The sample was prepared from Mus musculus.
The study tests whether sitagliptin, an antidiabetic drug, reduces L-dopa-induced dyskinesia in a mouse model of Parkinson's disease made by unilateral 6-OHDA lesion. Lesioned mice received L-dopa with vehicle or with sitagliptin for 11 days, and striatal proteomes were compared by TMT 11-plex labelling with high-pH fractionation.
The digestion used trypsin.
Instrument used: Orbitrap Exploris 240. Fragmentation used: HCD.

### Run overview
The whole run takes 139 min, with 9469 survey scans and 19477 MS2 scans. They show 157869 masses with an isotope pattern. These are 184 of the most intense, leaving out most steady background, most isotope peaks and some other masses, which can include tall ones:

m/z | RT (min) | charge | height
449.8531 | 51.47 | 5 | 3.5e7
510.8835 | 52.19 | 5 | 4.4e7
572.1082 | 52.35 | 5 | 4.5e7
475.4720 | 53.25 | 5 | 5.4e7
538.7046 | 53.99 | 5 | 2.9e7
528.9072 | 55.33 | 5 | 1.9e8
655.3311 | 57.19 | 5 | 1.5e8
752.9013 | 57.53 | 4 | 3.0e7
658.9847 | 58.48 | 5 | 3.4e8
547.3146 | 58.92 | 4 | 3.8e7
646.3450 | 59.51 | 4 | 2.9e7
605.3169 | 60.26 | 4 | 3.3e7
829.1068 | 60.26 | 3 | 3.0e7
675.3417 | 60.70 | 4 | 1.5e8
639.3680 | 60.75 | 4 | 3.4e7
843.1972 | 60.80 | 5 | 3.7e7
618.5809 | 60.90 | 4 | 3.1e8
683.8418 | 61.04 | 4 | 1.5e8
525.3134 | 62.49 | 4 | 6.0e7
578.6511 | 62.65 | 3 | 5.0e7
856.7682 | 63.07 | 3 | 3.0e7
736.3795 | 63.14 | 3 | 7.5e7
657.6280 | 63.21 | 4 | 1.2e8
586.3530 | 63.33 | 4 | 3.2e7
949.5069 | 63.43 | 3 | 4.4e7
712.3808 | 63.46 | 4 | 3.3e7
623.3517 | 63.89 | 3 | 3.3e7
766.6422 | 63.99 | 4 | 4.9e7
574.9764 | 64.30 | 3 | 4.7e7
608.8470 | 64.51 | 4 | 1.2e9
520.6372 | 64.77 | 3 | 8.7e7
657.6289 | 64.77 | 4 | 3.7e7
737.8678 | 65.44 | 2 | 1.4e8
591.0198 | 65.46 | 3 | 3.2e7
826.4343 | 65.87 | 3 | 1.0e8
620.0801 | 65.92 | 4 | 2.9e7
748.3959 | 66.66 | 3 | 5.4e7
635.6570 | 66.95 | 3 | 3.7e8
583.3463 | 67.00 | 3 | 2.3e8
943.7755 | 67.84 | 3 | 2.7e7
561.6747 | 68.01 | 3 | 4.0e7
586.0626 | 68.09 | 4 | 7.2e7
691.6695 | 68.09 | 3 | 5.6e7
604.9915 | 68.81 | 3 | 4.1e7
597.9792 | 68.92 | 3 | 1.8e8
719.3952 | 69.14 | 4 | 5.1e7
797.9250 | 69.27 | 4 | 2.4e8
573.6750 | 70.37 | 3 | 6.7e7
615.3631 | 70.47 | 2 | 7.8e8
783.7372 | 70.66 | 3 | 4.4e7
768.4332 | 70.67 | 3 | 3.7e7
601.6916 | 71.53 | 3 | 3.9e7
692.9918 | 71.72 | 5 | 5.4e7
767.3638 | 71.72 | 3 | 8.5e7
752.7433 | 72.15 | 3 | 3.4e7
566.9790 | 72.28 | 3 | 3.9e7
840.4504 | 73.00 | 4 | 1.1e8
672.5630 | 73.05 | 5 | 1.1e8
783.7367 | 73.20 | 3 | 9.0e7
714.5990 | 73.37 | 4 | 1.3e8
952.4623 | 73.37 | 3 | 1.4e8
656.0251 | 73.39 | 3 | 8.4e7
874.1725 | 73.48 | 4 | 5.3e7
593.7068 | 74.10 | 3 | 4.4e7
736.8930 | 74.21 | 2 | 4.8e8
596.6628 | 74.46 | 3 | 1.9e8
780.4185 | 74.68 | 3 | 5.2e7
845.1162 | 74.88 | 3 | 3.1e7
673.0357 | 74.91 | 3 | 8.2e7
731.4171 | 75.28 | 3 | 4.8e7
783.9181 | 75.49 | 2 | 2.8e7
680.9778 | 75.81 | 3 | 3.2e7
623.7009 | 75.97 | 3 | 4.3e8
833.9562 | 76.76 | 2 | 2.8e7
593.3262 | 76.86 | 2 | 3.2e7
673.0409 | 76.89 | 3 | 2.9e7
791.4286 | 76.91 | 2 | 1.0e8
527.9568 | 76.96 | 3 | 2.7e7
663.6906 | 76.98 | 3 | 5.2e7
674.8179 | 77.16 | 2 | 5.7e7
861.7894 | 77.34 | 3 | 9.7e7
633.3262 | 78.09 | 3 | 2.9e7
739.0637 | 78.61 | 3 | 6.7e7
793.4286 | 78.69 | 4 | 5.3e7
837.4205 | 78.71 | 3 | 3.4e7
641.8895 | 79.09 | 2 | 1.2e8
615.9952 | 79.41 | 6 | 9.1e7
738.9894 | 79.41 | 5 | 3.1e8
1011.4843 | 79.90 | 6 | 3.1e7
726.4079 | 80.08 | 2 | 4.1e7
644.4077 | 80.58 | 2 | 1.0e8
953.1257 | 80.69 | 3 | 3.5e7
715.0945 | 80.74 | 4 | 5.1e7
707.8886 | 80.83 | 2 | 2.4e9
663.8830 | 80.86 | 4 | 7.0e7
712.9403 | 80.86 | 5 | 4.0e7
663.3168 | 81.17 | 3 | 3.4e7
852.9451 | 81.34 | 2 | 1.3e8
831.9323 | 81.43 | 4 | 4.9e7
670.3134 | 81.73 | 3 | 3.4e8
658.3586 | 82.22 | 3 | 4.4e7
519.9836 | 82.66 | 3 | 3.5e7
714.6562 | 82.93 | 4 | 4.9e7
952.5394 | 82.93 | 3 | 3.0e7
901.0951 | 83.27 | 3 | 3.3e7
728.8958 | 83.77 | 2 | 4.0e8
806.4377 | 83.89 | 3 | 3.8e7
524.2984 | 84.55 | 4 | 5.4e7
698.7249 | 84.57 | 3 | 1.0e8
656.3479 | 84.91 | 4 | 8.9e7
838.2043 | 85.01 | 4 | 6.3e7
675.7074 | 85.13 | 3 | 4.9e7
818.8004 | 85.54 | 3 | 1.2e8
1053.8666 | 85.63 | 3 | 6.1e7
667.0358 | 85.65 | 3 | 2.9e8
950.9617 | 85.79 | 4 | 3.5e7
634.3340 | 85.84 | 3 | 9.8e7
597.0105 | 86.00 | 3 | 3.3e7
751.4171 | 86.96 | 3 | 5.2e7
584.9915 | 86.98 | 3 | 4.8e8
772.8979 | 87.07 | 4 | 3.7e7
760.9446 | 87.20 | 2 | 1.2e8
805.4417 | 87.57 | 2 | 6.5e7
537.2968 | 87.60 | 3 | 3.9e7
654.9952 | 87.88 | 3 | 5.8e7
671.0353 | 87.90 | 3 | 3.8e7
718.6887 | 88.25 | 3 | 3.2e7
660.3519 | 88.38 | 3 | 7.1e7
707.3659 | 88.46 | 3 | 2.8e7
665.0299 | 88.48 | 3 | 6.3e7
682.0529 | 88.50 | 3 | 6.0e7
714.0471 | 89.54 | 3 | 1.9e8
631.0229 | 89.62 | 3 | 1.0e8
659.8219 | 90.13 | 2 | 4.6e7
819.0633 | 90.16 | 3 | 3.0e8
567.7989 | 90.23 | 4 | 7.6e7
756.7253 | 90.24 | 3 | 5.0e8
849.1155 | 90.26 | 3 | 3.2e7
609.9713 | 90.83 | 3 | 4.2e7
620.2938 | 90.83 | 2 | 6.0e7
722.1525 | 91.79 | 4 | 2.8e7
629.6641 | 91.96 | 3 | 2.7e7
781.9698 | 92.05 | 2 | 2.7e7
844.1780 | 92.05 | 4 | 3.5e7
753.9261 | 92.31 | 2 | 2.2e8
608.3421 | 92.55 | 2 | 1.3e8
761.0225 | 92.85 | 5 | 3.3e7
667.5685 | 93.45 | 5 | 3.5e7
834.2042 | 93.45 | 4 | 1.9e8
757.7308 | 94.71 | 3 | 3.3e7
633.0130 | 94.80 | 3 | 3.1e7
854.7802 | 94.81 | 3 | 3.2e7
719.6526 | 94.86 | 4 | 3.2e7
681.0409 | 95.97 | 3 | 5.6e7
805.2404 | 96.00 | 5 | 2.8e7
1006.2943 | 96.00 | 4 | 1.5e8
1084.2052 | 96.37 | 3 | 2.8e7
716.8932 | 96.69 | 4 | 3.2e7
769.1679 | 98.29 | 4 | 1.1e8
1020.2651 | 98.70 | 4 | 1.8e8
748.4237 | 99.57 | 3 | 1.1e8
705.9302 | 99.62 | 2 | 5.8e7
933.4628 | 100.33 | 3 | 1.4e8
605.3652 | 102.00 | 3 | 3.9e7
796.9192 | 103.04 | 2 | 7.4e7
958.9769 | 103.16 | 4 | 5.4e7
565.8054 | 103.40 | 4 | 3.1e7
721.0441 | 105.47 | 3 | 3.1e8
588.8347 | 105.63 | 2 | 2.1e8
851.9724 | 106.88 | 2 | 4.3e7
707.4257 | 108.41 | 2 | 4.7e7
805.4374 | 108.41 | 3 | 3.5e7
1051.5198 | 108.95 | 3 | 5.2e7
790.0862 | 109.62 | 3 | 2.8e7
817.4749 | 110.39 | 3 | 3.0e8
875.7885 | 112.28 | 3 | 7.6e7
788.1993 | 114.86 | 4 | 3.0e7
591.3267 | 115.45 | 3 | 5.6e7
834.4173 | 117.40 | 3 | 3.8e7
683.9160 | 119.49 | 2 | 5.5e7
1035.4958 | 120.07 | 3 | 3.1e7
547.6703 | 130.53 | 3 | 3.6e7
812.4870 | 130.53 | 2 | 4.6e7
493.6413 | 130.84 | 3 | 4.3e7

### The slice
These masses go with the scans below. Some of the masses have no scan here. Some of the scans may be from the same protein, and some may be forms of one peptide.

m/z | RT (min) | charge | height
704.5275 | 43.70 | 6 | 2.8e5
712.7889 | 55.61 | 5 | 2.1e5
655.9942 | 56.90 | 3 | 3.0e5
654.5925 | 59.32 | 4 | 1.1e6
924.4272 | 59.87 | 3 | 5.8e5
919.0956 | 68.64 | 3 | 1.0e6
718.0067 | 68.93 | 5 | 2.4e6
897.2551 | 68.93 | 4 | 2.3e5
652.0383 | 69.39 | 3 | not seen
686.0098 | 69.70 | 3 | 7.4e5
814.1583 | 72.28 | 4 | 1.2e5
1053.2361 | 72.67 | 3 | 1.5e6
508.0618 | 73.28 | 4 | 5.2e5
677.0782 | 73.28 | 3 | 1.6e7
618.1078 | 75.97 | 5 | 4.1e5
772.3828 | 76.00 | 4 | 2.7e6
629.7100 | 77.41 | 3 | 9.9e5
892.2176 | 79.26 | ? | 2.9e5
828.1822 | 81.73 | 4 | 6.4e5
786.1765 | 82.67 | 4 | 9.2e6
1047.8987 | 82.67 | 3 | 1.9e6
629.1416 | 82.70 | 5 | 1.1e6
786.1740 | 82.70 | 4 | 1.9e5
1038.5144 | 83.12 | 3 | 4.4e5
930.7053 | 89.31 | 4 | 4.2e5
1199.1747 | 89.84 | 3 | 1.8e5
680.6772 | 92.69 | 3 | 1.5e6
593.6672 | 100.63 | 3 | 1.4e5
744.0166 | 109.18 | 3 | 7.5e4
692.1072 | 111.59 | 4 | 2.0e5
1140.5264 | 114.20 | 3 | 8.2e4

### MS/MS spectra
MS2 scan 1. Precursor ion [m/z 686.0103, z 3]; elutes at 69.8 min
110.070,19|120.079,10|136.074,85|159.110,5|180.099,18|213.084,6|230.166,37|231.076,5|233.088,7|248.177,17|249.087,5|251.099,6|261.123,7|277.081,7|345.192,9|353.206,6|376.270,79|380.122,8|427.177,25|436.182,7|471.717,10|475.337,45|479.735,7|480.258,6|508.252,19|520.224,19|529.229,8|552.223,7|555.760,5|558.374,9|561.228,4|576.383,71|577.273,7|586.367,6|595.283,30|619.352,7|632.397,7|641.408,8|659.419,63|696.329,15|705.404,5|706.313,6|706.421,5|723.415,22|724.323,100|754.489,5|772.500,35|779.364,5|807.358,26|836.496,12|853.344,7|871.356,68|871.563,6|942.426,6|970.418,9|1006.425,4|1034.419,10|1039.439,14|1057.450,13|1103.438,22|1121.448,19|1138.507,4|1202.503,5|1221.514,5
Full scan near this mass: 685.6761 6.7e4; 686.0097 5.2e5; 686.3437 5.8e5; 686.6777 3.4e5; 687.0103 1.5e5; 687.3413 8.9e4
Plausible peptides:
* [TMT6plex]-DYSEM[Oxidation]YSVIM[Oxidation]TVK[TMT6plex] | 99%
Source protein: Sodium-dependent neutral amino acid transporter SLC6A17 (Slc6a17, Q8BJI1)
Assigned peaks: 376.270 y1, 475.337 y2, 576.383 y3, 723.415 y4, 836.496 y5, 345.192 b1, 508.252 b2, 595.283 b3, 724.323 b4, 871.356 b5, 1034.419 b6, 1121.448 b7, 558.374 y3-18, 659.419 y4-64, 705.404 y4-18, 353.206 y4-18^2, 772.500 y5-64, 871.563 y6-64, 577.273 b3-18, 706.313 b4-18, 807.358 b5-64, 853.344 b5-18, 970.418 b6-64, 1057.450 b7-64, 1103.438 b7-18, 1202.503 b8-18, 480.258 a2, 696.329 a4, 1006.425 a6, 231.076 int(M[Oxidation]T-18), 233.088 int(YS-18), 249.087 int(M[Oxidation]T), 251.099 int(YS), 261.123 int(IM[Oxidation]), 277.081 int(EM[Oxidation]), 136.074 Imm-Y, 230.166 intact tag

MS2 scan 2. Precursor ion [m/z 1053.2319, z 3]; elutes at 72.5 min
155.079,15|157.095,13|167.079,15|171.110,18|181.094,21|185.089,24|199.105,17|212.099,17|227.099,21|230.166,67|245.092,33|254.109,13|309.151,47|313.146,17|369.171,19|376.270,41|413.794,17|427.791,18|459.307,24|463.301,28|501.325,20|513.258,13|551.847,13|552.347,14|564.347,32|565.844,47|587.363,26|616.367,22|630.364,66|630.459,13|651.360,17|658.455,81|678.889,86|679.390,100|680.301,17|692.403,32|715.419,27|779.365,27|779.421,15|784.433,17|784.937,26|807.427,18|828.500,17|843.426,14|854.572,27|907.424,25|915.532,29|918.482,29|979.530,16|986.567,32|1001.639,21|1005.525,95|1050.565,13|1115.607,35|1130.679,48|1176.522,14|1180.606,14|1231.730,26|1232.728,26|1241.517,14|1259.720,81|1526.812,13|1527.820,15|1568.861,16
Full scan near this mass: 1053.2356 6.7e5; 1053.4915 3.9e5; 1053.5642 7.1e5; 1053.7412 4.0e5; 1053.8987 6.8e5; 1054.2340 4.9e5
Plausible peptides:
* [TMT6plex]-AK[TMT6plex]PVFEEPPNPTNVEASLQQM[Oxidation]K[TMT6plex] | 99%
Source protein: Tropomodulin-2 (Tmod2, Q9JKK7)
Assigned peaks: 376.270 y1, 651.360 y3, 779.421 y4, 979.530 y6, 1050.565 y7, 658.455 b2, 854.572 b4, 427.791 b4^2, 1001.639 b5, 501.325 b5^2, 1130.679 b6, 565.844 b6^2, 1259.720 b7, 630.364 b7^2, 678.889 b8^2, 784.433 b10^2, 459.307 y2-64, 587.363 y3-64, 715.419 y4-64, 828.500 y5-64, 915.532 y6-64, 986.567 y7-64, 1115.607 y8-64, 1526.812 y12-64, 630.459 a2, 1231.730 a7, 309.151 int(PPN), 313.146 int(NPT), 230.166 intact tag, 679.390 b8^2 isotope, 784.937 b10^2 isotope, 1232.728 a7 isotope, 1527.820 y12-64 isotope

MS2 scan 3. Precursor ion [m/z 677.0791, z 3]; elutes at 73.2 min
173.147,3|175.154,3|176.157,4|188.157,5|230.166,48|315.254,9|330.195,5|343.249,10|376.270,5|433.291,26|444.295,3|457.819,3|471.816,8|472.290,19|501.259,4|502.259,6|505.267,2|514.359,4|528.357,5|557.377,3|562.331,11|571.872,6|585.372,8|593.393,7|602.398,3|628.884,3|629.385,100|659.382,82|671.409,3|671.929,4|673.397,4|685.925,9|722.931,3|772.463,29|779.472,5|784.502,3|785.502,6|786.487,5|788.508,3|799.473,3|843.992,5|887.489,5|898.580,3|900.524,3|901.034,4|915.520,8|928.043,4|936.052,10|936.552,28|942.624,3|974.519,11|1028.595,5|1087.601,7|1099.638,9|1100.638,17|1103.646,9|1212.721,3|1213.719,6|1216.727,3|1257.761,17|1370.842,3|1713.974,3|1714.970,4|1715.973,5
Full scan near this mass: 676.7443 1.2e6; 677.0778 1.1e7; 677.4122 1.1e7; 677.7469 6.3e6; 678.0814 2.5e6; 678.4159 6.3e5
Plausible peptides:
* [TMT6plex]-IEIK[TMT6plex]LSDIPEGK[TMT6plex] | 99%
Source protein: Cytochrome b-c1 complex subunit Rieske, mitochondrial (Uqcrfs1, Q9CR68)
Assigned peaks: 376.270 y1, 433.291 y2, 562.331 y3, 659.382 y4, 330.195 y4^2, 772.463 y5, 887.489 y6, 974.519 y7, 1087.601 y8, 722.931 y9^2, 779.472 y10^2, 843.992 y11^2, 343.249 b1, 472.290 b2, 585.372 b3, 942.624 b4, 471.816 b4^2, 528.357 b5^2, 571.872 b6^2, 1257.761 b7, 629.385 b7^2, 1370.842 b8, 685.925 b8^2, 315.254 a1, 444.295 a2, 557.377 a3, 671.409 precursor-17^3, 673.397 int(K[TMT6plex]LSD), 230.166 intact tag

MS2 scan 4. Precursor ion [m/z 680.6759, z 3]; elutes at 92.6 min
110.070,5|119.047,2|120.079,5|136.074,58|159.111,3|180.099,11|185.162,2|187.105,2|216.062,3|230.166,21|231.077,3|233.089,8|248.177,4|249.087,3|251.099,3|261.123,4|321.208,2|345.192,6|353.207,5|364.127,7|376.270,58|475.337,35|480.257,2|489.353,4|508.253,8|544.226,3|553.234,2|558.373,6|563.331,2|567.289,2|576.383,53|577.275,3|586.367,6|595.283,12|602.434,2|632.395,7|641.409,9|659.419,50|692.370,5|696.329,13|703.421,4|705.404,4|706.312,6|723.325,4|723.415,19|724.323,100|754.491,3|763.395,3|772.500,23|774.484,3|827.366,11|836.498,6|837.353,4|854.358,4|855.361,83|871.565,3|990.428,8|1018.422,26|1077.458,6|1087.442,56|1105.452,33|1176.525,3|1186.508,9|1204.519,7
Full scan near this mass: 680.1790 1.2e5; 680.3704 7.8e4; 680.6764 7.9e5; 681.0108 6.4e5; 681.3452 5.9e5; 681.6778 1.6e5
Compared with scan 1, this peptide measures about 16.00 Da lighter. Recurring here: that scan's b2, b3, b4, y1, y2, y3, y4 and y5. Moved by the same mass: that scan's b5 to 855.361, b6 to 1018.422, b7 to 1105.452.
Plausible peptides:
* [TMT6plex]-DYSEMYSVIM[Oxidation]TVK[TMT6plex] | 99%
Source protein: Sodium-dependent neutral amino acid transporter SLC6A17 (Slc6a17, Q8BJI1)
Assigned peaks: 376.270 y1, 475.337 y2, 576.383 y3, 723.415 y4, 836.498 y5, 345.192 b1, 508.253 b2, 595.283 b3, 724.323 b4, 855.361 b5, 1018.422 b6, 1105.452 b7, 1204.519 b8, 558.373 y3-18, 659.419 y4-64, 705.404 y4-18, 353.207 y4-18^2, 772.500 y5-64, 871.565 y6-64, 577.275 b3-18, 706.312 b4-18, 837.353 b5-18, 1087.442 b7-18, 1186.508 b8-18, 480.257 a2, 567.289 a3, 696.329 a4, 827.366 a5, 990.428 a6, 1077.458 a7, 1176.525 a8, 159.111 int(SV-28), 187.105 int(SV), 231.077 int(M[Oxidation]T-18), 233.089 int(YS-18), 249.087 int(M[Oxidation]T), 251.099 int(YS), 261.123 int(IM[Oxidation]), 136.074 Imm-Y, 230.166 intact tag

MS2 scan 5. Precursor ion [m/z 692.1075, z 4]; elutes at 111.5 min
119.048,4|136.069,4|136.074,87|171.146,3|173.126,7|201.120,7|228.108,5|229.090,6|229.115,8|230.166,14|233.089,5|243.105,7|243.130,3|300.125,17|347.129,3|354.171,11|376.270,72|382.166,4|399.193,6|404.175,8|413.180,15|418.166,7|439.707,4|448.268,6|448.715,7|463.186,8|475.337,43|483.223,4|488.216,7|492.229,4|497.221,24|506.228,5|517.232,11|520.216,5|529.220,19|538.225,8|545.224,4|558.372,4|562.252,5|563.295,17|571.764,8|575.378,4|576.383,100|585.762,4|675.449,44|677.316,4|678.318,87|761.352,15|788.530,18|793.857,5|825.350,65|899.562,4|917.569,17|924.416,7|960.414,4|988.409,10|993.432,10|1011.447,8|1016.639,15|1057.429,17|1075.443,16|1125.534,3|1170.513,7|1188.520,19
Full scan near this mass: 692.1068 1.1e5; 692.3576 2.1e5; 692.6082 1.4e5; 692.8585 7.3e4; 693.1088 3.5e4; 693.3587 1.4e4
Plausible peptides:
* [TMT6plex]-FADDM[Oxidation]YSLYGGNAVVELVTVK[TMT6plex] | 99%
Source protein: Renin receptor (Atp6ap2, Q9CYN9)
Assigned peaks: 376.270 y1, 475.337 y2, 576.383 y3, 675.449 y4, 788.530 y5, 917.569 y6, 1016.639 y7, 448.268 b2, 563.295 b3, 678.318 b4, 825.350 b5, 988.409 b6, 1075.443 b7, 1188.520 b8, 558.372 y3-18, 899.562 y6-18, 761.352 b5-64, 924.416 b6-64, 1011.447 b7-64, 1057.429 b7-18, 1170.513 b8-18, 960.414 a6, 173.126 int(SL-28), 201.120 int(SL), 229.090 int(GGN), 229.115 int(VE), 243.105 int(GNA), 243.130 int(EL), 300.125 int(GGNA), 136.074 Imm-Y, 230.166 intact tag

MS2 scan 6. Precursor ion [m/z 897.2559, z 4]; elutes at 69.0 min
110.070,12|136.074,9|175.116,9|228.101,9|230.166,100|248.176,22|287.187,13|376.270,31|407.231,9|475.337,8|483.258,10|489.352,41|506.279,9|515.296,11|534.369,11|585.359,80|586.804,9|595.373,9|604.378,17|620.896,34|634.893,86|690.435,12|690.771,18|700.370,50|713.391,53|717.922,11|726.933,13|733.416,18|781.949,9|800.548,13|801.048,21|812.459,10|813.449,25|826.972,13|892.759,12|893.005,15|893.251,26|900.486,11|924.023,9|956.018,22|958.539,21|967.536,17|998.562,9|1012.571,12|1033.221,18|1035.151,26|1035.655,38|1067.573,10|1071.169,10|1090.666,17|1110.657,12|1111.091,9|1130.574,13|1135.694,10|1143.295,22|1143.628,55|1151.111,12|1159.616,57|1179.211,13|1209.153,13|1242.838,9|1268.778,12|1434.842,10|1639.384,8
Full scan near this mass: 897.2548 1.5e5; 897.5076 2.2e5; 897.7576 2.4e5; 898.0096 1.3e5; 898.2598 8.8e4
Plausible peptides:
* [TMT6plex]-GPLTDVK[TMT6plex]VPSAESGGGLQSSAVK[TMT6plex]EDLK[TMT6plex] | 99%
Source protein: MICOS complex subunit Mic25 (Chchd6, Q91VN4)
Assigned peaks: 376.270 y1, 489.352 y2, 604.378 y3, 733.416 y4, 1090.666 y5, 595.373 y6^2, 1434.842 y9, 717.922 y9^2, 781.949 y10^2, 924.023 y14^2, 967.536 y15^2, 1067.573 y17^2, 1111.091 y18^2, 1159.616 y19^2, 1209.153 y20^2, 958.539 y22^3, 287.187 b1, 713.391 b5, 812.459 b6, 585.359 b7^2, 1268.778 b8, 634.893 b8^2, 726.933 b10^2, 826.972 b12^2, 956.018 b16^2, 1033.221 b25^3, 1151.111 y19-17^2, 892.759 precursor-18^4, 893.005 precursor-17^4, 230.166 intact tag, 893.251 precursor-17^4 isotope

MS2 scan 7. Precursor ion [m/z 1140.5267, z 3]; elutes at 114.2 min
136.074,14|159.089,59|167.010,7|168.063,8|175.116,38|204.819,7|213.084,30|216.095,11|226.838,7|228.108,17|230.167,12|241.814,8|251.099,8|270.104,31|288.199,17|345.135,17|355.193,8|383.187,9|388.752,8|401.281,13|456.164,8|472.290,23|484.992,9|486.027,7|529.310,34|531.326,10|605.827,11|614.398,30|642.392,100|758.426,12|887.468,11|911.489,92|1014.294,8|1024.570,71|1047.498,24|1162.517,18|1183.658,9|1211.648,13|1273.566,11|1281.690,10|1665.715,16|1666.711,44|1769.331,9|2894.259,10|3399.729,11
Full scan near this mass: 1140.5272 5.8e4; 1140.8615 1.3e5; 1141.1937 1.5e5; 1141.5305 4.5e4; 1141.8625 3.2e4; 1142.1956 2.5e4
Plausible peptides:
* [TMT6plex]-LEGLPGDLWASQEEPDYQDC[Carbamidomethyl]EDLEIIR | 99%
Source protein: SRR1 domain containing (Srrd, F6Q7H5)
Assigned peaks: 175.116 y1, 288.199 y2, 401.281 y3, 758.426 y6, 887.468 y7, 1047.498 y8, 1162.517 y9, 1665.715 y13, 472.290 b2, 529.310 b3, 642.392 b4, 911.489 b7, 1024.570 b8, 1281.690 b10, 614.398 a4, 213.084 int(PD), 216.095 int(SQ), 270.104 int(PGD), 345.135 int(SQE), 383.187 int(LPGD), 136.074 Imm-Y, 159.089 Imm-W, 230.167 intact tag

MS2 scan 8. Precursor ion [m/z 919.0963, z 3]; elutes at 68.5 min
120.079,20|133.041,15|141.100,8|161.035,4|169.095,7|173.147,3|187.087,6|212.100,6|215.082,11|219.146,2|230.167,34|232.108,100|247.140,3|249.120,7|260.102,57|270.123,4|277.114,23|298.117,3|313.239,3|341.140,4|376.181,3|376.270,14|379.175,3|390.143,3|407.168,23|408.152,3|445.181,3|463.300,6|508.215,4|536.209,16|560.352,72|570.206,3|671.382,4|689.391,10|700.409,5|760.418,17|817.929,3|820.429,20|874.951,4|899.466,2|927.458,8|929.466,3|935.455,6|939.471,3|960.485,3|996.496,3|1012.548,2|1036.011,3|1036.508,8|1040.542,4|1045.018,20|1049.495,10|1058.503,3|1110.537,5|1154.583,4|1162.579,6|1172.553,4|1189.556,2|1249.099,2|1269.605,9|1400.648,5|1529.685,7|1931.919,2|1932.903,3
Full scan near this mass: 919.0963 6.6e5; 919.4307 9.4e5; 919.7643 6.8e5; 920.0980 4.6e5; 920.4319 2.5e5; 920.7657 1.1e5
Plausible peptides:
* C[Carbamidomethyl]VFEMPNENDK[TMT6plex]LNDMEPSK[TMT6plex] | 99%
Source protein: Vesicle-associated membrane protein-associated protein A (Vapa, Q9WV55)
Assigned peaks: 376.270 y1, 463.300 y2, 560.352 y3, 689.391 y4, 820.429 y5, 935.455 y6, 1049.495 y7, 1162.579 y8, 760.418 y9^2, 817.929 y10^2, 874.951 y11^2, 939.471 y12^2, 996.496 y13^2, 1045.018 y14^2, 1110.537 y15^2, 260.102 b2, 407.168 b3, 536.209 b4, 671.382 y4-18, 1036.011 y14-18^2, 1036.508 y14-17^2, 133.041 a1, 232.108 a2, 379.175 a3, 508.215 a4, 212.100 int(PN), 219.146 int(VF-28), 247.140 int(VF), 249.120 int(FE-28), 277.114 int(FE), 341.140 int(PNE), 376.181 int(VFE), 390.143 int(FEM-18), 408.152 int(FEM), 570.206 int(PNEND), 700.409 int(NDK[TMT6plex]L), 927.458 int(PNENDK[TMT6plex]), 120.079 Imm-F, 230.167 intact tag

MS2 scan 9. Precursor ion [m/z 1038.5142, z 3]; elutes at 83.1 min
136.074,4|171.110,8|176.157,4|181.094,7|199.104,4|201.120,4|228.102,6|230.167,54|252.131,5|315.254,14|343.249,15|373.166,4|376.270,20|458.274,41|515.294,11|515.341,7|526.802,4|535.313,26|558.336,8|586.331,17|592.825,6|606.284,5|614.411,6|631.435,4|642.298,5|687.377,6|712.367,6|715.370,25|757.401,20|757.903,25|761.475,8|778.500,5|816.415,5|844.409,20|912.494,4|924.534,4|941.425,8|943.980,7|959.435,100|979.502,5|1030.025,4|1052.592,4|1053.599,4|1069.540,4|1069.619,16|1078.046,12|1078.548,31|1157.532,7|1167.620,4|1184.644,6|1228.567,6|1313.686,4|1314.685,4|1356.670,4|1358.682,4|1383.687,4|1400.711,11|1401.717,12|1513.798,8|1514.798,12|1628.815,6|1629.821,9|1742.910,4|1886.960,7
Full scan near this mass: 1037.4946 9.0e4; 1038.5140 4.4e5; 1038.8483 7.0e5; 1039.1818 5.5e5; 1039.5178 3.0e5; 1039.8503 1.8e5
Plausible peptides:
* [TMT6plex]-IDGAEEDPTAGSLDLSEDQYFVRK[TMT6plex] | 99%
Source protein: GRB2-associated and regulator of MAPK protein (Garem1, Q3UFT3)
Assigned peaks: 376.270 y1, 631.435 y3, 778.500 y4, 1069.619 y6, 535.313 y6^2, 1184.644 y7, 592.825 y7^2, 1313.686 y8, 1400.711 y9, 1513.798 y10, 757.401 y10^2, 1628.815 y11, 1078.046 y17^2, 343.249 b1, 458.274 b2, 515.294 b3, 586.331 b4, 715.370 b5, 844.409 b6, 959.435 b7, 1157.532 b9, 1228.567 b10, 515.341 y2-17, 614.411 y3-17, 761.475 y4-17, 924.534 y5-17, 1052.592 y6-17, 526.802 y6-17^2, 1167.620 y7-17, 1383.687 y9-17, 1069.540 y17-17^2, 941.425 b7-18, 315.254 a1, 558.336 a4, 687.377 a5, 816.415 a6, 171.110 int(PT-28), 181.094 int(PT-18), 199.104 int(PT), 201.120 int(SL), 373.166 int(GSLD), 136.074 Imm-Y, 230.167 intact tag, 757.903 y10^2 isotope, 1053.599 y6-17 isotope, 1078.548 y17^2 isotope, 1314.685 y8 isotope, 1401.717 y9 isotope, 1514.798 y10 isotope, 1629.821 y11 isotope

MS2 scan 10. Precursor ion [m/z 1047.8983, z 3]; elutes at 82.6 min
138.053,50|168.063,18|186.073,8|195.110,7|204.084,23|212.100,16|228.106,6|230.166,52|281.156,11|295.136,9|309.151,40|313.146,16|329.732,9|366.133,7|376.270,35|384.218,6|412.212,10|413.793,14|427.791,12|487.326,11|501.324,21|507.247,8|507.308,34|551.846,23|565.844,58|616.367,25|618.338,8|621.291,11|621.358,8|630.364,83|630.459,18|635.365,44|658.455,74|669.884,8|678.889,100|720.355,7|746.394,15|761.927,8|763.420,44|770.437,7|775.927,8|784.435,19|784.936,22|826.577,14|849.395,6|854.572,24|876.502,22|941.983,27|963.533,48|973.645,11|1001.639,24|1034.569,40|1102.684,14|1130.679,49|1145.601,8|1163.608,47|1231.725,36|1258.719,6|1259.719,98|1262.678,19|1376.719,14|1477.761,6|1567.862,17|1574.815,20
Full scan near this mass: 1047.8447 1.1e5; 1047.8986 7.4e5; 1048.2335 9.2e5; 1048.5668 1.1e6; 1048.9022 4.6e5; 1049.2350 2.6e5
Compared with scan 2, the neutral mass is about 16.00 Da lighter. Shared peaks include that scan's b5^2, b6, b6^2, b7, b7^2, b8^2, b10^2 and y1. Moved by the same mass: that scan's y3 to 635.365, y4 to 763.420, y6 to 963.533, y7 to 1034.569.
Plausible peptides:
* [TMT6plex]-AK[TMT6plex]PVFEEPPNPTNVEASLQQMK[TMT6plex] | 99%
Source protein: Tropomodulin-2 (Tmod2, Q9JKK7)
Assigned peaks: 376.270 y1, 507.308 y2, 635.365 y3, 763.420 y4, 876.502 y5, 963.533 y6, 1034.569 y7, 1163.608 y8, 1262.678 y9, 1376.719 y10, 1477.761 y11, 1574.815 y12, 941.983 y15^2, 658.455 b2, 329.732 b2^2, 854.572 b4, 427.791 b4^2, 1001.639 b5, 501.324 b5^2, 1130.679 b6, 565.844 b6^2, 1259.719 b7, 630.364 b7^2, 678.889 b8^2, 1567.862 b10, 784.435 b10^2, 618.338 y3-17, 746.394 y4-17, 1145.601 y8-18, 621.358 b7-18^2, 669.884 b8-18^2, 775.927 b10-17^2, 630.459 a2, 826.577 a4, 973.645 a5, 1102.684 a6, 1231.725 a7, 195.110 int(PP), 212.100 int(PN), 295.136 int(NPT-18), 309.151 int(PPN), 313.146 int(NPT), 412.212 int(PTNV), 507.247 int(PPNPT), 621.291 int(PPNPTN), 230.166 intact tag, 784.936 b10^2 isotope

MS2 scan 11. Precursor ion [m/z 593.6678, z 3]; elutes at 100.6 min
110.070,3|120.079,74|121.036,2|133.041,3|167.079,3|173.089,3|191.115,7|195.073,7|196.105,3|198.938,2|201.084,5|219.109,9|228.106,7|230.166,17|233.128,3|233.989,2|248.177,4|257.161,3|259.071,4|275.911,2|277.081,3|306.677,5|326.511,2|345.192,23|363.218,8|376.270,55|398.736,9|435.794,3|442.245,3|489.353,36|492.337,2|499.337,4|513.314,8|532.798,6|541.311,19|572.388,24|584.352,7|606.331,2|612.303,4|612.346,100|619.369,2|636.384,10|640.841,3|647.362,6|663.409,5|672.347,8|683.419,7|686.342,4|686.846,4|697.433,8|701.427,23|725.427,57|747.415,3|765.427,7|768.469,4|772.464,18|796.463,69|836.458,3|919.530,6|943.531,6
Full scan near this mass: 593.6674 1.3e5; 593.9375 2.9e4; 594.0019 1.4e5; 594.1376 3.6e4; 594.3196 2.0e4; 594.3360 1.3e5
Plausible peptides:
* [TMT6plex]-DPVALAFAEM[Oxidation]LK[TMT6plex] | 99%
Source protein: Tropomodulin-2 (Tmod2, Q9JKK7)
Assigned peaks: 376.270 y1, 489.353 y2, 636.384 y3, 765.427 y4, 836.458 y5, 345.192 b1, 442.245 b2, 541.311 b3, 612.346 b4, 725.427 b5, 796.463 b6, 943.531 b7, 572.388 y3-64, 701.427 y4-64, 747.415 y4-18, 772.464 y5-64, 919.530 y6-64, 513.314 a3, 584.352 a4, 697.433 a5, 768.469 a6, 173.089 int(AE-28), 191.115 int(AF-28), 201.084 int(AE), 219.109 int(AF), 259.071 int(EM[Oxidation]-18), 277.081 int(EM[Oxidation]), 120.079 Imm-F, 230.166 intact tag

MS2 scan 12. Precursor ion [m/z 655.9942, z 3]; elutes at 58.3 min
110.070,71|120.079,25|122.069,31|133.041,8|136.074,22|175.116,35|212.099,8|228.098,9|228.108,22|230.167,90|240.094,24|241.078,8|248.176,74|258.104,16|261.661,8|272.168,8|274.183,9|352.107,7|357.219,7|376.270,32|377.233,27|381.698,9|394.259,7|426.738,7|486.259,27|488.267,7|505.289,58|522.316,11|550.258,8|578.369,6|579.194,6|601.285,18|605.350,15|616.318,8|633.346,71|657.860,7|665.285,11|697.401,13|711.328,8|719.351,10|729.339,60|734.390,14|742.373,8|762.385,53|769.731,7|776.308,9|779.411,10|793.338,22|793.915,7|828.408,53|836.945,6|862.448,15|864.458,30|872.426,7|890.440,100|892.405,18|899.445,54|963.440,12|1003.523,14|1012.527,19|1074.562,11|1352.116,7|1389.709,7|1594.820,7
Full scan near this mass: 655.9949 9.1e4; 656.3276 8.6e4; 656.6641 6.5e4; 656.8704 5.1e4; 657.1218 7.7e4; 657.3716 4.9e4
Plausible peptides:
* [TMT6plex]-FQQEQLAVQDEM[Oxidation]VR | 99%
Source protein: MICOS complex subunit Mic25 (Chchd6, Q91VN4)
Assigned peaks: 175.116 y1, 274.183 y2, 550.258 y4, 665.285 y5, 793.338 y6, 892.405 y7, 963.440 y8, 377.233 b1, 505.289 b2, 633.346 b3, 762.385 b4, 890.440 b5, 1003.523 b6, 1074.562 b7, 357.219 y3-64, 486.259 y4-64, 601.285 y5-64, 729.339 y6-64, 776.308 y6-17, 828.408 y7-64, 899.445 y8-64, 1012.527 y9-64, 488.267 b2-17, 616.318 b3-17, 872.426 b5-18, 605.350 a3, 734.390 a4, 862.448 a5, 120.079 Imm-F, 230.167 intact tag

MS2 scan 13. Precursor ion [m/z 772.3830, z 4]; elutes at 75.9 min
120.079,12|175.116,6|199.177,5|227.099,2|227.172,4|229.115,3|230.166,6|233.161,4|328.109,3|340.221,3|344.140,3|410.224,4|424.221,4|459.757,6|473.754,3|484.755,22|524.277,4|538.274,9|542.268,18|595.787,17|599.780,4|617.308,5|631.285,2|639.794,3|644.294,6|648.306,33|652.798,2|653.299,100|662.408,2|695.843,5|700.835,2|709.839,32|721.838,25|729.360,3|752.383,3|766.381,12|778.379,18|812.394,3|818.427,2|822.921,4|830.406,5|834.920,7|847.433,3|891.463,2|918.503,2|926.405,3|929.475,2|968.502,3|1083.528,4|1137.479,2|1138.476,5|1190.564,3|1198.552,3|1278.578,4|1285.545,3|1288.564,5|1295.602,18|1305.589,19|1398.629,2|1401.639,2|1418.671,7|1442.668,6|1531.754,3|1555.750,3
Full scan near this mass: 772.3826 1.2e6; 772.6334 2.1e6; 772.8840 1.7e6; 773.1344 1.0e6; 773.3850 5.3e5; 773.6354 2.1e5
Plausible peptides:
* [TMT6plex]-DRTSGTVEDDLIIFPDDC[Carbamidomethyl]EFK[TMT6plex]R | 99%
Source protein: Proteasomal ubiquitin receptor ADRM1 (Adrm1, Q9JKV1)
Assigned peaks: 175.116 y1, 340.221 y3^2, 968.502 y5, 484.755 y5^2, 1083.528 y6, 542.268 y6^2, 1198.552 y7, 599.780 y7^2, 1295.602 y8, 648.306 y8^2, 1442.668 y9, 721.838 y9^2, 1555.750 y10, 778.379 y10^2, 834.920 y11^2, 891.463 y12^2, 847.433 b6, 424.221 b6^2, 473.754 b7^2, 538.274 b8^2, 1190.564 b9, 595.787 b9^2, 1305.589 b10, 653.299 b10^2, 1418.671 b11, 709.839 b11^2, 1531.754 b12, 766.381 b12^2, 822.921 b13^2, 662.408 y3-17, 1278.578 y8-17, 639.794 y8-17^2, 729.360 b5-17, 830.406 b6-17, 929.475 b7-17, 1288.564 b10-17, 644.294 b10-18^2, 1401.639 b11-17, 700.835 b11-18^2, 199.177 int(LI-28), 227.172 int(LI), 229.115 int(VE), 328.109 int(PDD), 344.140 int(VED), 120.079 Imm-F, 230.166 intact tag

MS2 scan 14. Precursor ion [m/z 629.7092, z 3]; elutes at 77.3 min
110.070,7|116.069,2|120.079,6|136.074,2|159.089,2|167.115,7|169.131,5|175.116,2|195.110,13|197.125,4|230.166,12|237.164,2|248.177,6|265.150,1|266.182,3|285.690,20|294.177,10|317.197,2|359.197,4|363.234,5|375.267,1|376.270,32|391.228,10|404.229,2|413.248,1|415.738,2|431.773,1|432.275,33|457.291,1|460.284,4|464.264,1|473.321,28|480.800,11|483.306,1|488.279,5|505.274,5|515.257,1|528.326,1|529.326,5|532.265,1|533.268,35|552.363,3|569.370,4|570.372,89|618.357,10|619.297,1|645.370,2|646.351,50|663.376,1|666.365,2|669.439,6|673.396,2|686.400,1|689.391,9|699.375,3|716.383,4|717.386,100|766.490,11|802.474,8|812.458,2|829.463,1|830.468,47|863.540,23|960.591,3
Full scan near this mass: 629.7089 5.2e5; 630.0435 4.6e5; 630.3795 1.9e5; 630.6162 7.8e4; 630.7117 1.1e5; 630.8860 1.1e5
Plausible peptides:
* [TMT6plex]-SSEIALPPPPVPPK[TMT6plex] | 99%
Source protein: GRB2-associated and regulator of MAPK protein (Garem1, Q3UFT3)
Assigned peaks: 376.270 y1, 473.321 y2, 237.164 y2^2, 570.372 y3, 285.690 y3^2, 669.439 y4, 766.490 y5, 863.540 y6, 432.275 y6^2, 960.591 y7, 480.800 y7^2, 529.326 y8^2, 317.197 b1, 404.229 b2, 533.268 b3, 646.351 b4, 717.386 b5, 830.468 b6, 552.363 y3-18, 515.257 b3-18, 699.375 b5-18, 812.458 b6-18, 505.274 a3, 618.357 a4, 689.391 a5, 802.474 a6, 167.115 int(PP-28), 169.131 int(PV-28), 195.110 int(PP), 197.125 int(PV), 294.177 int(PPV), 391.228 int(PPPV), 488.279 int(PPPPV), 230.166 intact tag

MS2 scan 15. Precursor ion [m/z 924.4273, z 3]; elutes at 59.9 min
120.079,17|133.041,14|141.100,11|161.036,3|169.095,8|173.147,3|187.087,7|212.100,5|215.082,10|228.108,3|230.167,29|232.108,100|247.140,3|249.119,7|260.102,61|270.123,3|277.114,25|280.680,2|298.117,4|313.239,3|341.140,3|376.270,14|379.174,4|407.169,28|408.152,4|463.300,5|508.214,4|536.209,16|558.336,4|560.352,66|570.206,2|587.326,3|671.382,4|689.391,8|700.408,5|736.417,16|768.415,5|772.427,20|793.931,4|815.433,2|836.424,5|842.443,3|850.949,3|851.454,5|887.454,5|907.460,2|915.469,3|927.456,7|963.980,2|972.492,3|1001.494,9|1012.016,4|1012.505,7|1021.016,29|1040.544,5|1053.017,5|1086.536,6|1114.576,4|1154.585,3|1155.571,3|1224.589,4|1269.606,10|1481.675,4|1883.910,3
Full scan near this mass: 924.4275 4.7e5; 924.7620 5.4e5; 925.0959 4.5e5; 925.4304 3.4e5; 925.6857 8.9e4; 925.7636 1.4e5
Compared with scan 8, this peptide measures about 15.99 Da heavier. Recurring here: that scan's b2, b3, b4, y1, y2, y3 and y4. Moved by the same mass, divided by the ion's charge: that scan's y5 to 836.424, y9^2 to 768.415, y14^2 to 1053.017.
Plausible peptides:
* C[Carbamidomethyl]VFEMPNENDK[TMT6plex]LNDM[Oxidation]EPSK[TMT6plex] | 99%
Source protein: Vesicle-associated membrane protein-associated protein A (Vapa, Q9WV55)
Assigned peaks: 376.270 y1, 463.300 y2, 560.352 y3, 280.680 y3^2, 689.391 y4, 836.424 y5, 768.415 y9^2, 1053.017 y14^2, 260.102 b2, 407.169 b3, 536.209 b4, 671.382 y4-18, 772.427 y5-64, 887.454 y6-64, 1001.494 y7-64, 1114.576 y8-64, 736.417 y9-64^2, 1021.016 y14-64^2, 133.041 a1, 232.108 a2, 379.174 a3, 508.214 a4, 212.100 int(PN), 247.140 int(VF), 249.119 int(FE-28), 277.114 int(FE), 341.140 int(PNE), 408.152 int(FEM), 570.206 int(PNEND), 587.326 int(NDK[TMT6plex]), 700.408 int(NDK[TMT6plex]L), 927.456 int(PNENDK[TMT6plex]), 120.079 Imm-F, 230.167 intact tag

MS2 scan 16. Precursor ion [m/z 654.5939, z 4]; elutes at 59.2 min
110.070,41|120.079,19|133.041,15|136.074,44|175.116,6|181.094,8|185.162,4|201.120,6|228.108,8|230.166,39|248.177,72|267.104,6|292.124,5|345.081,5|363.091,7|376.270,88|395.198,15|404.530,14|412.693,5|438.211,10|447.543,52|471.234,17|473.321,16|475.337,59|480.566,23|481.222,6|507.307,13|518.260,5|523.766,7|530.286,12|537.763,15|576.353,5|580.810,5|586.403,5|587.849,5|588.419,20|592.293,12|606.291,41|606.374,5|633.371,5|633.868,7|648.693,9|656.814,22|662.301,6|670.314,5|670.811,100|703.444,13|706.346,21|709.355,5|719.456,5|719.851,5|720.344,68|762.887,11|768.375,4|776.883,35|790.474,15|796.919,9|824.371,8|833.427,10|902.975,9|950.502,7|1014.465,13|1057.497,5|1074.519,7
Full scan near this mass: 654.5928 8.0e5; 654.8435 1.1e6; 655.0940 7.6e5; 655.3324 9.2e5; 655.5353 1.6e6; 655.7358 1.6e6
Plausible peptides:
* [TMT6plex]-C[Carbamidomethyl]YRDHLHEVLLC[Carbamidomethyl]SDLVK[TMT6plex] | 99%
Source protein: MICOS complex subunit Mic25 (Chchd6, Q91VN4)
Assigned peaks: 376.270 y1, 475.337 y2, 588.419 y3, 703.444 y4, 790.474 y5, 950.502 y6, 709.355 b3, 412.693 b4^2, 481.222 b5^2, 1074.519 b6, 537.763 b6^2, 606.291 b7^2, 404.530 b7^3, 670.811 b8^2, 447.543 b8^3, 720.344 b9^2, 480.566 b9^3, 776.883 b10^2, 518.260 b10^3, 833.427 b11^2, 1014.465 b14^2, 1057.497 b6-17, 662.301 b8-17^2, 768.375 b10-17^2, 267.104 int(HE), 345.081 int(C[Carbamidomethyl]SD-18), 363.091 int(C[Carbamidomethyl]SD), 110.070 Imm-H, 133.041 Imm-C(cam), 136.074 Imm-Y, 230.166 intact tag

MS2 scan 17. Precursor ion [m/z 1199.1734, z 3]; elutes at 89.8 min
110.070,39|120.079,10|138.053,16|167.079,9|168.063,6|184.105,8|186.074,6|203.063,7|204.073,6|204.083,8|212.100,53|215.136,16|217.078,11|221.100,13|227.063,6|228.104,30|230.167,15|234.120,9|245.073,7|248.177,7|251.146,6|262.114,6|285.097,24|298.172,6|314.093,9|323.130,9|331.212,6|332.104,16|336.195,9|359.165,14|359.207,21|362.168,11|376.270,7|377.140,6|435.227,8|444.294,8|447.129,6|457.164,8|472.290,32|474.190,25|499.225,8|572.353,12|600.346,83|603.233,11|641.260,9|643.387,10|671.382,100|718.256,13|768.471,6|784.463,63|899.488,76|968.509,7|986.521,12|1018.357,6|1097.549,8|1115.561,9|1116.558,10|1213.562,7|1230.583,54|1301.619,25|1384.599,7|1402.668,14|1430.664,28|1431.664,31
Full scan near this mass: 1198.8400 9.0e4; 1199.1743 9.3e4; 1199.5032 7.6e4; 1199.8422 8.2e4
Plausible peptides:
* [TMT6plex]-ELQALDSEDAEPNFDEDGQDEYNELHM[Oxidation]PV as its M+1 isotope | 90%
Source protein: Anion exchange protein 3 (Slc4a3, P16283)
Assigned peaks: 215.136 y2, 362.168 y3, 499.225 y4, 359.207 b1, 472.290 b2, 600.346 b3, 671.382 b4, 784.463 b5, 899.488 b6, 986.521 b7, 1115.561 b8, 1230.583 b9, 1301.619 b10, 1430.664 b11, 298.172 y3-64, 435.227 y4-64, 968.509 b7-18, 1097.549 b8-18, 1213.562 b9-17, 331.212 a1, 444.294 a2, 572.353 a3, 643.387 a4, 1402.668 a11, 184.105 int(PN-28), 203.063 int(DS), 212.100 int(PN), 217.078 int(SE), 227.063 int(ED-18), 234.120 int(NF-28), 245.073 int(ED), 251.146 int(LH), 262.114 int(NF), 285.097 int(HM[Oxidation]), 314.093 int(DSE-18), 332.104 int(DSE), 359.165 int(PNF), 377.140 int(NFD), 447.129 int(DSED), 474.190 int(PNFD), 603.233 int(PNFDE), 718.256 int(PNFDED), 110.070 Imm-H, 120.079 Imm-F, 230.167 intact tag, 1116.558 b8 isotope, 1431.664 b11 isotope

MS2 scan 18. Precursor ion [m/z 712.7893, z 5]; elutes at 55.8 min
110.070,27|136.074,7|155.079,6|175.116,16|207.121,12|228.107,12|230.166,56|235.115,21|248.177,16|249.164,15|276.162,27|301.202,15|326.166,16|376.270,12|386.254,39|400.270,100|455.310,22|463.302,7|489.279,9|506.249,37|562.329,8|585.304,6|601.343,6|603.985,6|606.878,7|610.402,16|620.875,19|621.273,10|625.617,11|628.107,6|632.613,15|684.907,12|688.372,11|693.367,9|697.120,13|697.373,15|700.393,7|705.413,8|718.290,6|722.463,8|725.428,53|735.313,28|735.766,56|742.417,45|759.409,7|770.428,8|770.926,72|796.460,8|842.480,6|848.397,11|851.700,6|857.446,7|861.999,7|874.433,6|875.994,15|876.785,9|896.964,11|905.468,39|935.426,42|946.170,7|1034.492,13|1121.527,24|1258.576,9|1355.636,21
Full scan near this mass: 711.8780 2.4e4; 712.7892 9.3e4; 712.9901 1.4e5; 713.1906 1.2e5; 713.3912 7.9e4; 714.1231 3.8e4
Plausible peptides:
* [TMT6plex]-AVPLN[Deamidated]ASK[TMT6plex]QDGPLPK[TMT6plex]PHSVSLNDTETR | 99%
Source protein: Vesicle-associated membrane protein-associated protein A (Vapa, Q9WV55)
Assigned peaks: 175.116 y1, 276.162 y2, 506.249 y4, 621.273 y5, 735.313 y6, 848.397 y7, 935.426 y8, 1034.492 y9, 1121.527 y10, 1258.576 y11, 1355.636 y12, 905.468 y14^2, 603.985 y14^3, 301.202 b1, 400.270 b2, 610.402 b4, 725.428 b5, 796.460 b6, 620.875 b8^2, 684.907 b9^2, 742.417 b10^2, 770.926 b11^2, 875.994 b13^2, 735.766 b15^3, 718.290 y6-17, 896.964 y14-17^2, 155.079 int(GP), 207.121 int(PH-28), 235.115 int(PH), 326.166 int(PLN[Deamidated]), 455.310 int(PK[TMT6plex]), 601.343 int(K[TMT6plex]QD), 688.372 int(SK[TMT6plex]QD), 110.070 Imm-H, 230.166 intact tag

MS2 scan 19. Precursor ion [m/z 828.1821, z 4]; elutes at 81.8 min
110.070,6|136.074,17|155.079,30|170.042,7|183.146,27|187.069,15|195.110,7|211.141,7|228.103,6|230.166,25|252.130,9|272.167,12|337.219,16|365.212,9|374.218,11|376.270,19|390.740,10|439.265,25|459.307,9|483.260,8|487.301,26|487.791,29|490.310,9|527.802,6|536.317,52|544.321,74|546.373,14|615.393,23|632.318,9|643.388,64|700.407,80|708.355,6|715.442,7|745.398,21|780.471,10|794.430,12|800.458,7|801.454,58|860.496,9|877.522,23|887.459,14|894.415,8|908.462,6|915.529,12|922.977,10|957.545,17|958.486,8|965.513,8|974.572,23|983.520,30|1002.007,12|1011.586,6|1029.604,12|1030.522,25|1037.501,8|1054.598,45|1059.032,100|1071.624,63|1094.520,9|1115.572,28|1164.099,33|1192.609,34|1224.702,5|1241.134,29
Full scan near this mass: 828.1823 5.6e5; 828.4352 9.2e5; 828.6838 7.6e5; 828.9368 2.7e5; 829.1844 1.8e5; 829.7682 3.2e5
Plausible peptides:
* [TMT6plex]-SGLGVGEPGPLGGSAAGESQMGLPPPPAALRPR | 99%
Source protein: PDZ domain-containing protein GIPC1 (Gipc1, Q9Z0G0)
Assigned peaks: 272.167 y2, 780.471 y7, 390.740 y7^2, 877.522 y8, 439.265 y8^2, 974.572 y9, 487.791 y9^2, 1071.624 y10, 536.317 y10^2, 794.430 y15^2, 887.459 y17^2, 922.977 y18^2, 1002.007 y20^2, 1030.522 y21^2, 1059.032 y22^2, 1115.572 y23^2, 1164.099 y24^2, 1192.609 y25^2, 1241.134 y26^2, 374.218 b2, 487.301 b3, 544.321 b4, 643.388 b5, 700.407 b6, 983.520 b9, 860.496 y8-17, 957.545 y9-17, 1054.598 y10-17, 527.802 y10-17^2, 1224.702 y12-17, 965.513 b9-18, 459.307 a3, 615.393 a5, 155.079 int(PG), 183.146 int(PL-28), 187.069 int(GE), 195.110 int(PP), 211.141 int(PL), 252.130 int(PGP), 365.212 int(PGPL), 230.166 intact tag

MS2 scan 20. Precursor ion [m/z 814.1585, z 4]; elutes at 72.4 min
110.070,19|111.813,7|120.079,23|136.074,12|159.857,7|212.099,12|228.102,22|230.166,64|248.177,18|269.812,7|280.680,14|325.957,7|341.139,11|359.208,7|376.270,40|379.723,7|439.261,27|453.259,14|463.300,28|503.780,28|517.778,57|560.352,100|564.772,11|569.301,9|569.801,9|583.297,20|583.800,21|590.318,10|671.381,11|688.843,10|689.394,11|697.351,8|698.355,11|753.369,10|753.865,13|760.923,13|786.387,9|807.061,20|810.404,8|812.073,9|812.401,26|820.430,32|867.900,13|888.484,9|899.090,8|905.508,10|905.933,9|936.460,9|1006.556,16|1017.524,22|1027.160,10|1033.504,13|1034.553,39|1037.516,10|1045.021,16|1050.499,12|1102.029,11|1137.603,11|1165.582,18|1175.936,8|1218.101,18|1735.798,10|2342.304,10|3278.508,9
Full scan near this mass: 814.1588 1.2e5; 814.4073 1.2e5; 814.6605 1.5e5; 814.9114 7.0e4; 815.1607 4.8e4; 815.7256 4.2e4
Against scan 8, this peptide measures about 498.34 Da heavier. Recurring here: scan 8's y1, y2, y3, y4, y5 and y14^2. Shifted by that mass: scan 8's b3 to 905.508 (b5 here), b4 to 1034.553 (b6 here).
Plausible peptides:
* [TMT6plex]-LRC[Carbamidomethyl]VFEMPNENDK[TMT6plex]LNDMEPSK[TMT6plex] | 99%
Source protein: Vesicle-associated membrane protein-associated protein A (Vapa, Q9WV55)
Assigned peaks: 376.270 y1, 463.300 y2, 560.352 y3, 280.680 y3^2, 689.394 y4, 820.430 y5, 1045.021 y14^2, 379.723 b4^2, 905.508 b5, 453.259 b5^2, 1034.553 b6, 517.778 b6^2, 1165.582 b7, 583.297 b7^2, 688.843 b9^2, 753.369 b10^2, 867.900 b12^2, 812.073 b16^3, 671.381 y4-18, 1102.029 y15-17^2, 888.484 b5-17, 1017.524 b6-17, 1037.516 b13-18^2, 1006.556 a6, 212.099 int(PN), 341.139 int(PNE), 120.079 Imm-F, 230.166 intact tag, 583.800 b7^2 isotope, 753.865 b10^2 isotope, 812.401 b16^3 isotope

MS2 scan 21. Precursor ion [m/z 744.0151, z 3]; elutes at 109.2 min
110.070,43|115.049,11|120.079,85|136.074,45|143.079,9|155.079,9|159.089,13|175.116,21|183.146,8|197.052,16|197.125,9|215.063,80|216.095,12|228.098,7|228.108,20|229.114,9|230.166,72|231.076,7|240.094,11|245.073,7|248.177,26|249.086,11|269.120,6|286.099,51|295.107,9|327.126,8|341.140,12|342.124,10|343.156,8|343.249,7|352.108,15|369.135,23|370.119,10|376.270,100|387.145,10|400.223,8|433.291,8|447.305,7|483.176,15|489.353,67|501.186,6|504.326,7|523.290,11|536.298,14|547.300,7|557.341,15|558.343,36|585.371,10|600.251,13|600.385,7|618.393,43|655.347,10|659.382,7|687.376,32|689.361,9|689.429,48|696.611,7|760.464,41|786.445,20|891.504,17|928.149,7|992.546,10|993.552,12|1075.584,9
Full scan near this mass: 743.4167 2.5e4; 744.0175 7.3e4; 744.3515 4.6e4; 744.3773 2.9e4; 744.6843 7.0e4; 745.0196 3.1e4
Plausible peptides: no reliable match

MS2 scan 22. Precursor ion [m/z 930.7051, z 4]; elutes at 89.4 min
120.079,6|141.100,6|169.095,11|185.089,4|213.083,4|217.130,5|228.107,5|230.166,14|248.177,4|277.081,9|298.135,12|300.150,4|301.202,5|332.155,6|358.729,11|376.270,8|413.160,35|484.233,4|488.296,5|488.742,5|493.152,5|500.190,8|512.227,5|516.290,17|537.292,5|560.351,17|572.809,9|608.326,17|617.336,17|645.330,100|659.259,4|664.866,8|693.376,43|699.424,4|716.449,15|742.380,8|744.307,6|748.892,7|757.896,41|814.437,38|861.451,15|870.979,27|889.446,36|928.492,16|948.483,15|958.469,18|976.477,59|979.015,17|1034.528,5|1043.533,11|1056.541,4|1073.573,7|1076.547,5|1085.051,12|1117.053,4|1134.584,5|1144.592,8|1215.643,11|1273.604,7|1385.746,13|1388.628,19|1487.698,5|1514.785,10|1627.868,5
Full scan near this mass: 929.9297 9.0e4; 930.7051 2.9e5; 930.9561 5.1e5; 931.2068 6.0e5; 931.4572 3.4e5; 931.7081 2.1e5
Plausible peptides:
* [TMT6plex]-ASQEPFSPAEDVM[Oxidation]ETDLLEGLAANQDRPSK[TMT6plex] | 99%
Source protein: TP53-binding protein 1 (Tp53bp1, P70399)
Assigned peaks: 376.270 y1, 560.351 y3, 716.449 y4, 358.729 y4^2, 1073.573 y7, 537.292 y7^2, 572.809 y8^2, 1215.643 y9, 608.326 y9^2, 664.866 y10^2, 1385.746 y11, 693.376 y11^2, 1514.785 y12, 757.896 y12^2, 1627.868 y13, 814.437 y13^2, 870.979 y14^2, 928.492 y15^2, 979.015 y16^2, 1043.533 y17^2, 1117.053 y18^2, 301.202 b1, 516.290 b3, 645.330 b4, 742.380 b5, 889.446 b6, 976.477 b7, 1273.604 b10, 1388.628 b11, 1487.698 b12, 699.424 y4-17, 1056.541 y7-17, 748.892 y12-18^2, 1034.528 y17-18^2, 1085.051 y18-64^2, 958.469 b7-18, 488.296 a3, 617.336 a4, 861.451 a6, 948.483 a7, 141.100 int(PA-28), 169.095 int(PA), 185.089 int(SP), 277.081 int(M[Oxidation]E), 298.135 int(PAE), 300.150 int(LEG), 332.155 int(PFS), 413.160 int(PAED), 493.152 int(M[Oxidation]ETD), 512.227 int(PAEDV), 659.259 int(PAEDVM[Oxidation]), 120.079 Imm-F, 230.166 intact tag

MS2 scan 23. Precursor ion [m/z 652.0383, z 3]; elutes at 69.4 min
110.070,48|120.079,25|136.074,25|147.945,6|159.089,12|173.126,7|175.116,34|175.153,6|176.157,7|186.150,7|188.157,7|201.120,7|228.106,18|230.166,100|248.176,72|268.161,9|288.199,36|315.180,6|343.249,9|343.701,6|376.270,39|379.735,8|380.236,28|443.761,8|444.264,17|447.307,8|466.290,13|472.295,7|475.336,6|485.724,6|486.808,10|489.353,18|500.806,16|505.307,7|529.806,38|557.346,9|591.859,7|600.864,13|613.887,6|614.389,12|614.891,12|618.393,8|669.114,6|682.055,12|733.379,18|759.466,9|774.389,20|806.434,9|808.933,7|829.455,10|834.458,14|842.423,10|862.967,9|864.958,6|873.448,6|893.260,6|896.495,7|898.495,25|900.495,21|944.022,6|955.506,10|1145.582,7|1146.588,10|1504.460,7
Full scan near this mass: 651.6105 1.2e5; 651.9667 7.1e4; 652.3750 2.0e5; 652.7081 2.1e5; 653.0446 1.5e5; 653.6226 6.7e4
Plausible peptides:
* [TMT6plex]-LGAK[TMT6plex]DDFMEIK[TMT6plex] | 85%
Source protein: Serine/threonine-protein kinase Sgk1 (Sgk1, Q9WVC6)
Assigned peaks: 376.270 y1, 489.353 y2, 618.393 y3, 896.495 y5, 806.434 y10^2, 343.249 b1, 472.295 b5^2, 529.806 b6^2, 733.379 b9^2, 120.079 Imm-F, 230.166 intact tag

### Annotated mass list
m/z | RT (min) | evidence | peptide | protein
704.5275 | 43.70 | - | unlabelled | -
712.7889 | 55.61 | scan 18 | [TMT6plex]-AVPLN[Deamidated]ASK[TMT6plex]QDGPLPK[TMT6plex]PHSVSLNDTETR | Vapa
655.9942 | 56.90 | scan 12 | [TMT6plex]-FQQEQLAVQDEM[Oxidation]VR | Chchd6
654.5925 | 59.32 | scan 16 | [TMT6plex]-C[Carbamidomethyl]YRDHLHEVLLC[Carbamidomethyl]SDLVK[TMT6plex] | Chchd6
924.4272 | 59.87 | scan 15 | C[Carbamidomethyl]VFEMPNENDK[TMT6plex]LNDM[Oxidation]EPSK[TMT6plex] | Vapa
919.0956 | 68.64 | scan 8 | C[Carbamidomethyl]VFEMPNENDK[TMT6plex]LNDMEPSK[TMT6plex] | Vapa
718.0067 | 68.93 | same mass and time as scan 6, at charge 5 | [TMT6plex]-GPLTDVK[TMT6plex]VPSAESGGGLQSSAVK[TMT6plex]EDLK[TMT6plex] | Chchd6
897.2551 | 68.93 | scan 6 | [TMT6plex]-GPLTDVK[TMT6plex]VPSAESGGGLQSSAVK[TMT6plex]EDLK[TMT6plex] | Chchd6
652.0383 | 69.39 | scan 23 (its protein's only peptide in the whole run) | [TMT6plex]-LGAK[TMT6plex]DDFMEIK[TMT6plex] | Sgk1 (rests on one peptide)
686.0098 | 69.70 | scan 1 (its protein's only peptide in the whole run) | [TMT6plex]-DYSEM[Oxidation]YSVIM[Oxidation]TVK[TMT6plex] | Slc6a17 (rests on one peptide)
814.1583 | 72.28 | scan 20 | [TMT6plex]-LRC[Carbamidomethyl]VFEMPNENDK[TMT6plex]LNDMEPSK[TMT6plex] | Vapa
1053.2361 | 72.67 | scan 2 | [TMT6plex]-AK[TMT6plex]PVFEEPPNPTNVEASLQQM[Oxidation]K[TMT6plex] | Tmod2
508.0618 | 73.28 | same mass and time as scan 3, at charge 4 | [TMT6plex]-IEIK[TMT6plex]LSDIPEGK[TMT6plex] | Uqcrfs1
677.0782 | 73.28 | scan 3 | [TMT6plex]-IEIK[TMT6plex]LSDIPEGK[TMT6plex] | Uqcrfs1
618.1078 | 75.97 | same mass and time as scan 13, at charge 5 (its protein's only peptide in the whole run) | [TMT6plex]-DRTSGTVEDDLIIFPDDC[Carbamidomethyl]EFK[TMT6plex]R | Adrm1 (rests on one peptide)
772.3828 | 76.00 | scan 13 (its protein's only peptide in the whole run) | [TMT6plex]-DRTSGTVEDDLIIFPDDC[Carbamidomethyl]EFK[TMT6plex]R | Adrm1 (rests on one peptide)
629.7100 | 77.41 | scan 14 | [TMT6plex]-SSEIALPPPPVPPK[TMT6plex] | Garem1
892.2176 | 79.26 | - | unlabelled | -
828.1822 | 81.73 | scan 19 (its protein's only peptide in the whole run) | [TMT6plex]-SGLGVGEPGPLGGSAAGESQMGLPPPPAALRPR | Gipc1 (rests on one peptide)
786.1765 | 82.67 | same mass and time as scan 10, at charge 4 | [TMT6plex]-AK[TMT6plex]PVFEEPPNPTNVEASLQQMK[TMT6plex] | Tmod2
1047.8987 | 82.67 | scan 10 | [TMT6plex]-AK[TMT6plex]PVFEEPPNPTNVEASLQQMK[TMT6plex] | Tmod2
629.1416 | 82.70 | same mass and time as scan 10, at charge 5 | [TMT6plex]-AK[TMT6plex]PVFEEPPNPTNVEASLQQMK[TMT6plex] | Tmod2
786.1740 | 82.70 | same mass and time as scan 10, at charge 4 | [TMT6plex]-AK[TMT6plex]PVFEEPPNPTNVEASLQQMK[TMT6plex] | Tmod2
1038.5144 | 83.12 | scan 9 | [TMT6plex]-IDGAEEDPTAGSLDLSEDQYFVRK[TMT6plex] | Garem1
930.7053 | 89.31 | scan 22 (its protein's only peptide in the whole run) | [TMT6plex]-ASQEPFSPAEDVM[Oxidation]ETDLLEGLAANQDRPSK[TMT6plex] | Tp53bp1 (rests on one peptide)
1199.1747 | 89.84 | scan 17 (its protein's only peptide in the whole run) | [TMT6plex]-ELQALDSEDAEPNFDEDGQDEYNELHM[Oxidation]PV as its M+1 isotope | Slc4a3 (rests on one peptide)
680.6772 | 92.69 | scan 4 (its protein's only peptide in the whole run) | [TMT6plex]-DYSEMYSVIM[Oxidation]TVK[TMT6plex] | Slc6a17 (rests on one peptide)
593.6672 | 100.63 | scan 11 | [TMT6plex]-DPVALAFAEM[Oxidation]LK[TMT6plex] | Tmod2
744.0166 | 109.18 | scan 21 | unlabelled | -
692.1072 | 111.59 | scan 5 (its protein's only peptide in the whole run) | [TMT6plex]-FADDM[Oxidation]YSLYGGNAVVELVTVK[TMT6plex] | Atp6ap2 (rests on one peptide)
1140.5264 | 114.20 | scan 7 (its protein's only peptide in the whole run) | [TMT6plex]-LEGLPGDLWASQEEPDYQDC[Carbamidomethyl]EDLEIIR | Srrd (rests on one peptide)

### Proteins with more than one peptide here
- Scans 2, 10 and 11: 2 peptides of Tropomodulin-2 (Tmod2, Q9JKK7). These scans cover residues 172-193 and 240-251 of its 351 residues.
- Scans 6, 12 and 16: 3 peptides of MICOS complex subunit Mic25 (Chchd6, Q91VN4). These scans cover residues 100-126, 128-141 and 245-261 of its 273 residues.
- Scans 8, 15, 18 and 20: 3 peptides of Vesicle-associated membrane protein-associated protein A (Vapa, Q9WV55). These scans cover residues 126-173 of its 249 residues.
- Scans 9 and 14: 2 peptides of GRB2-associated and regulator of MAPK protein (Garem1, Q3UFT3). These scans cover residues 506-519 and 748-771 of its 876 residues.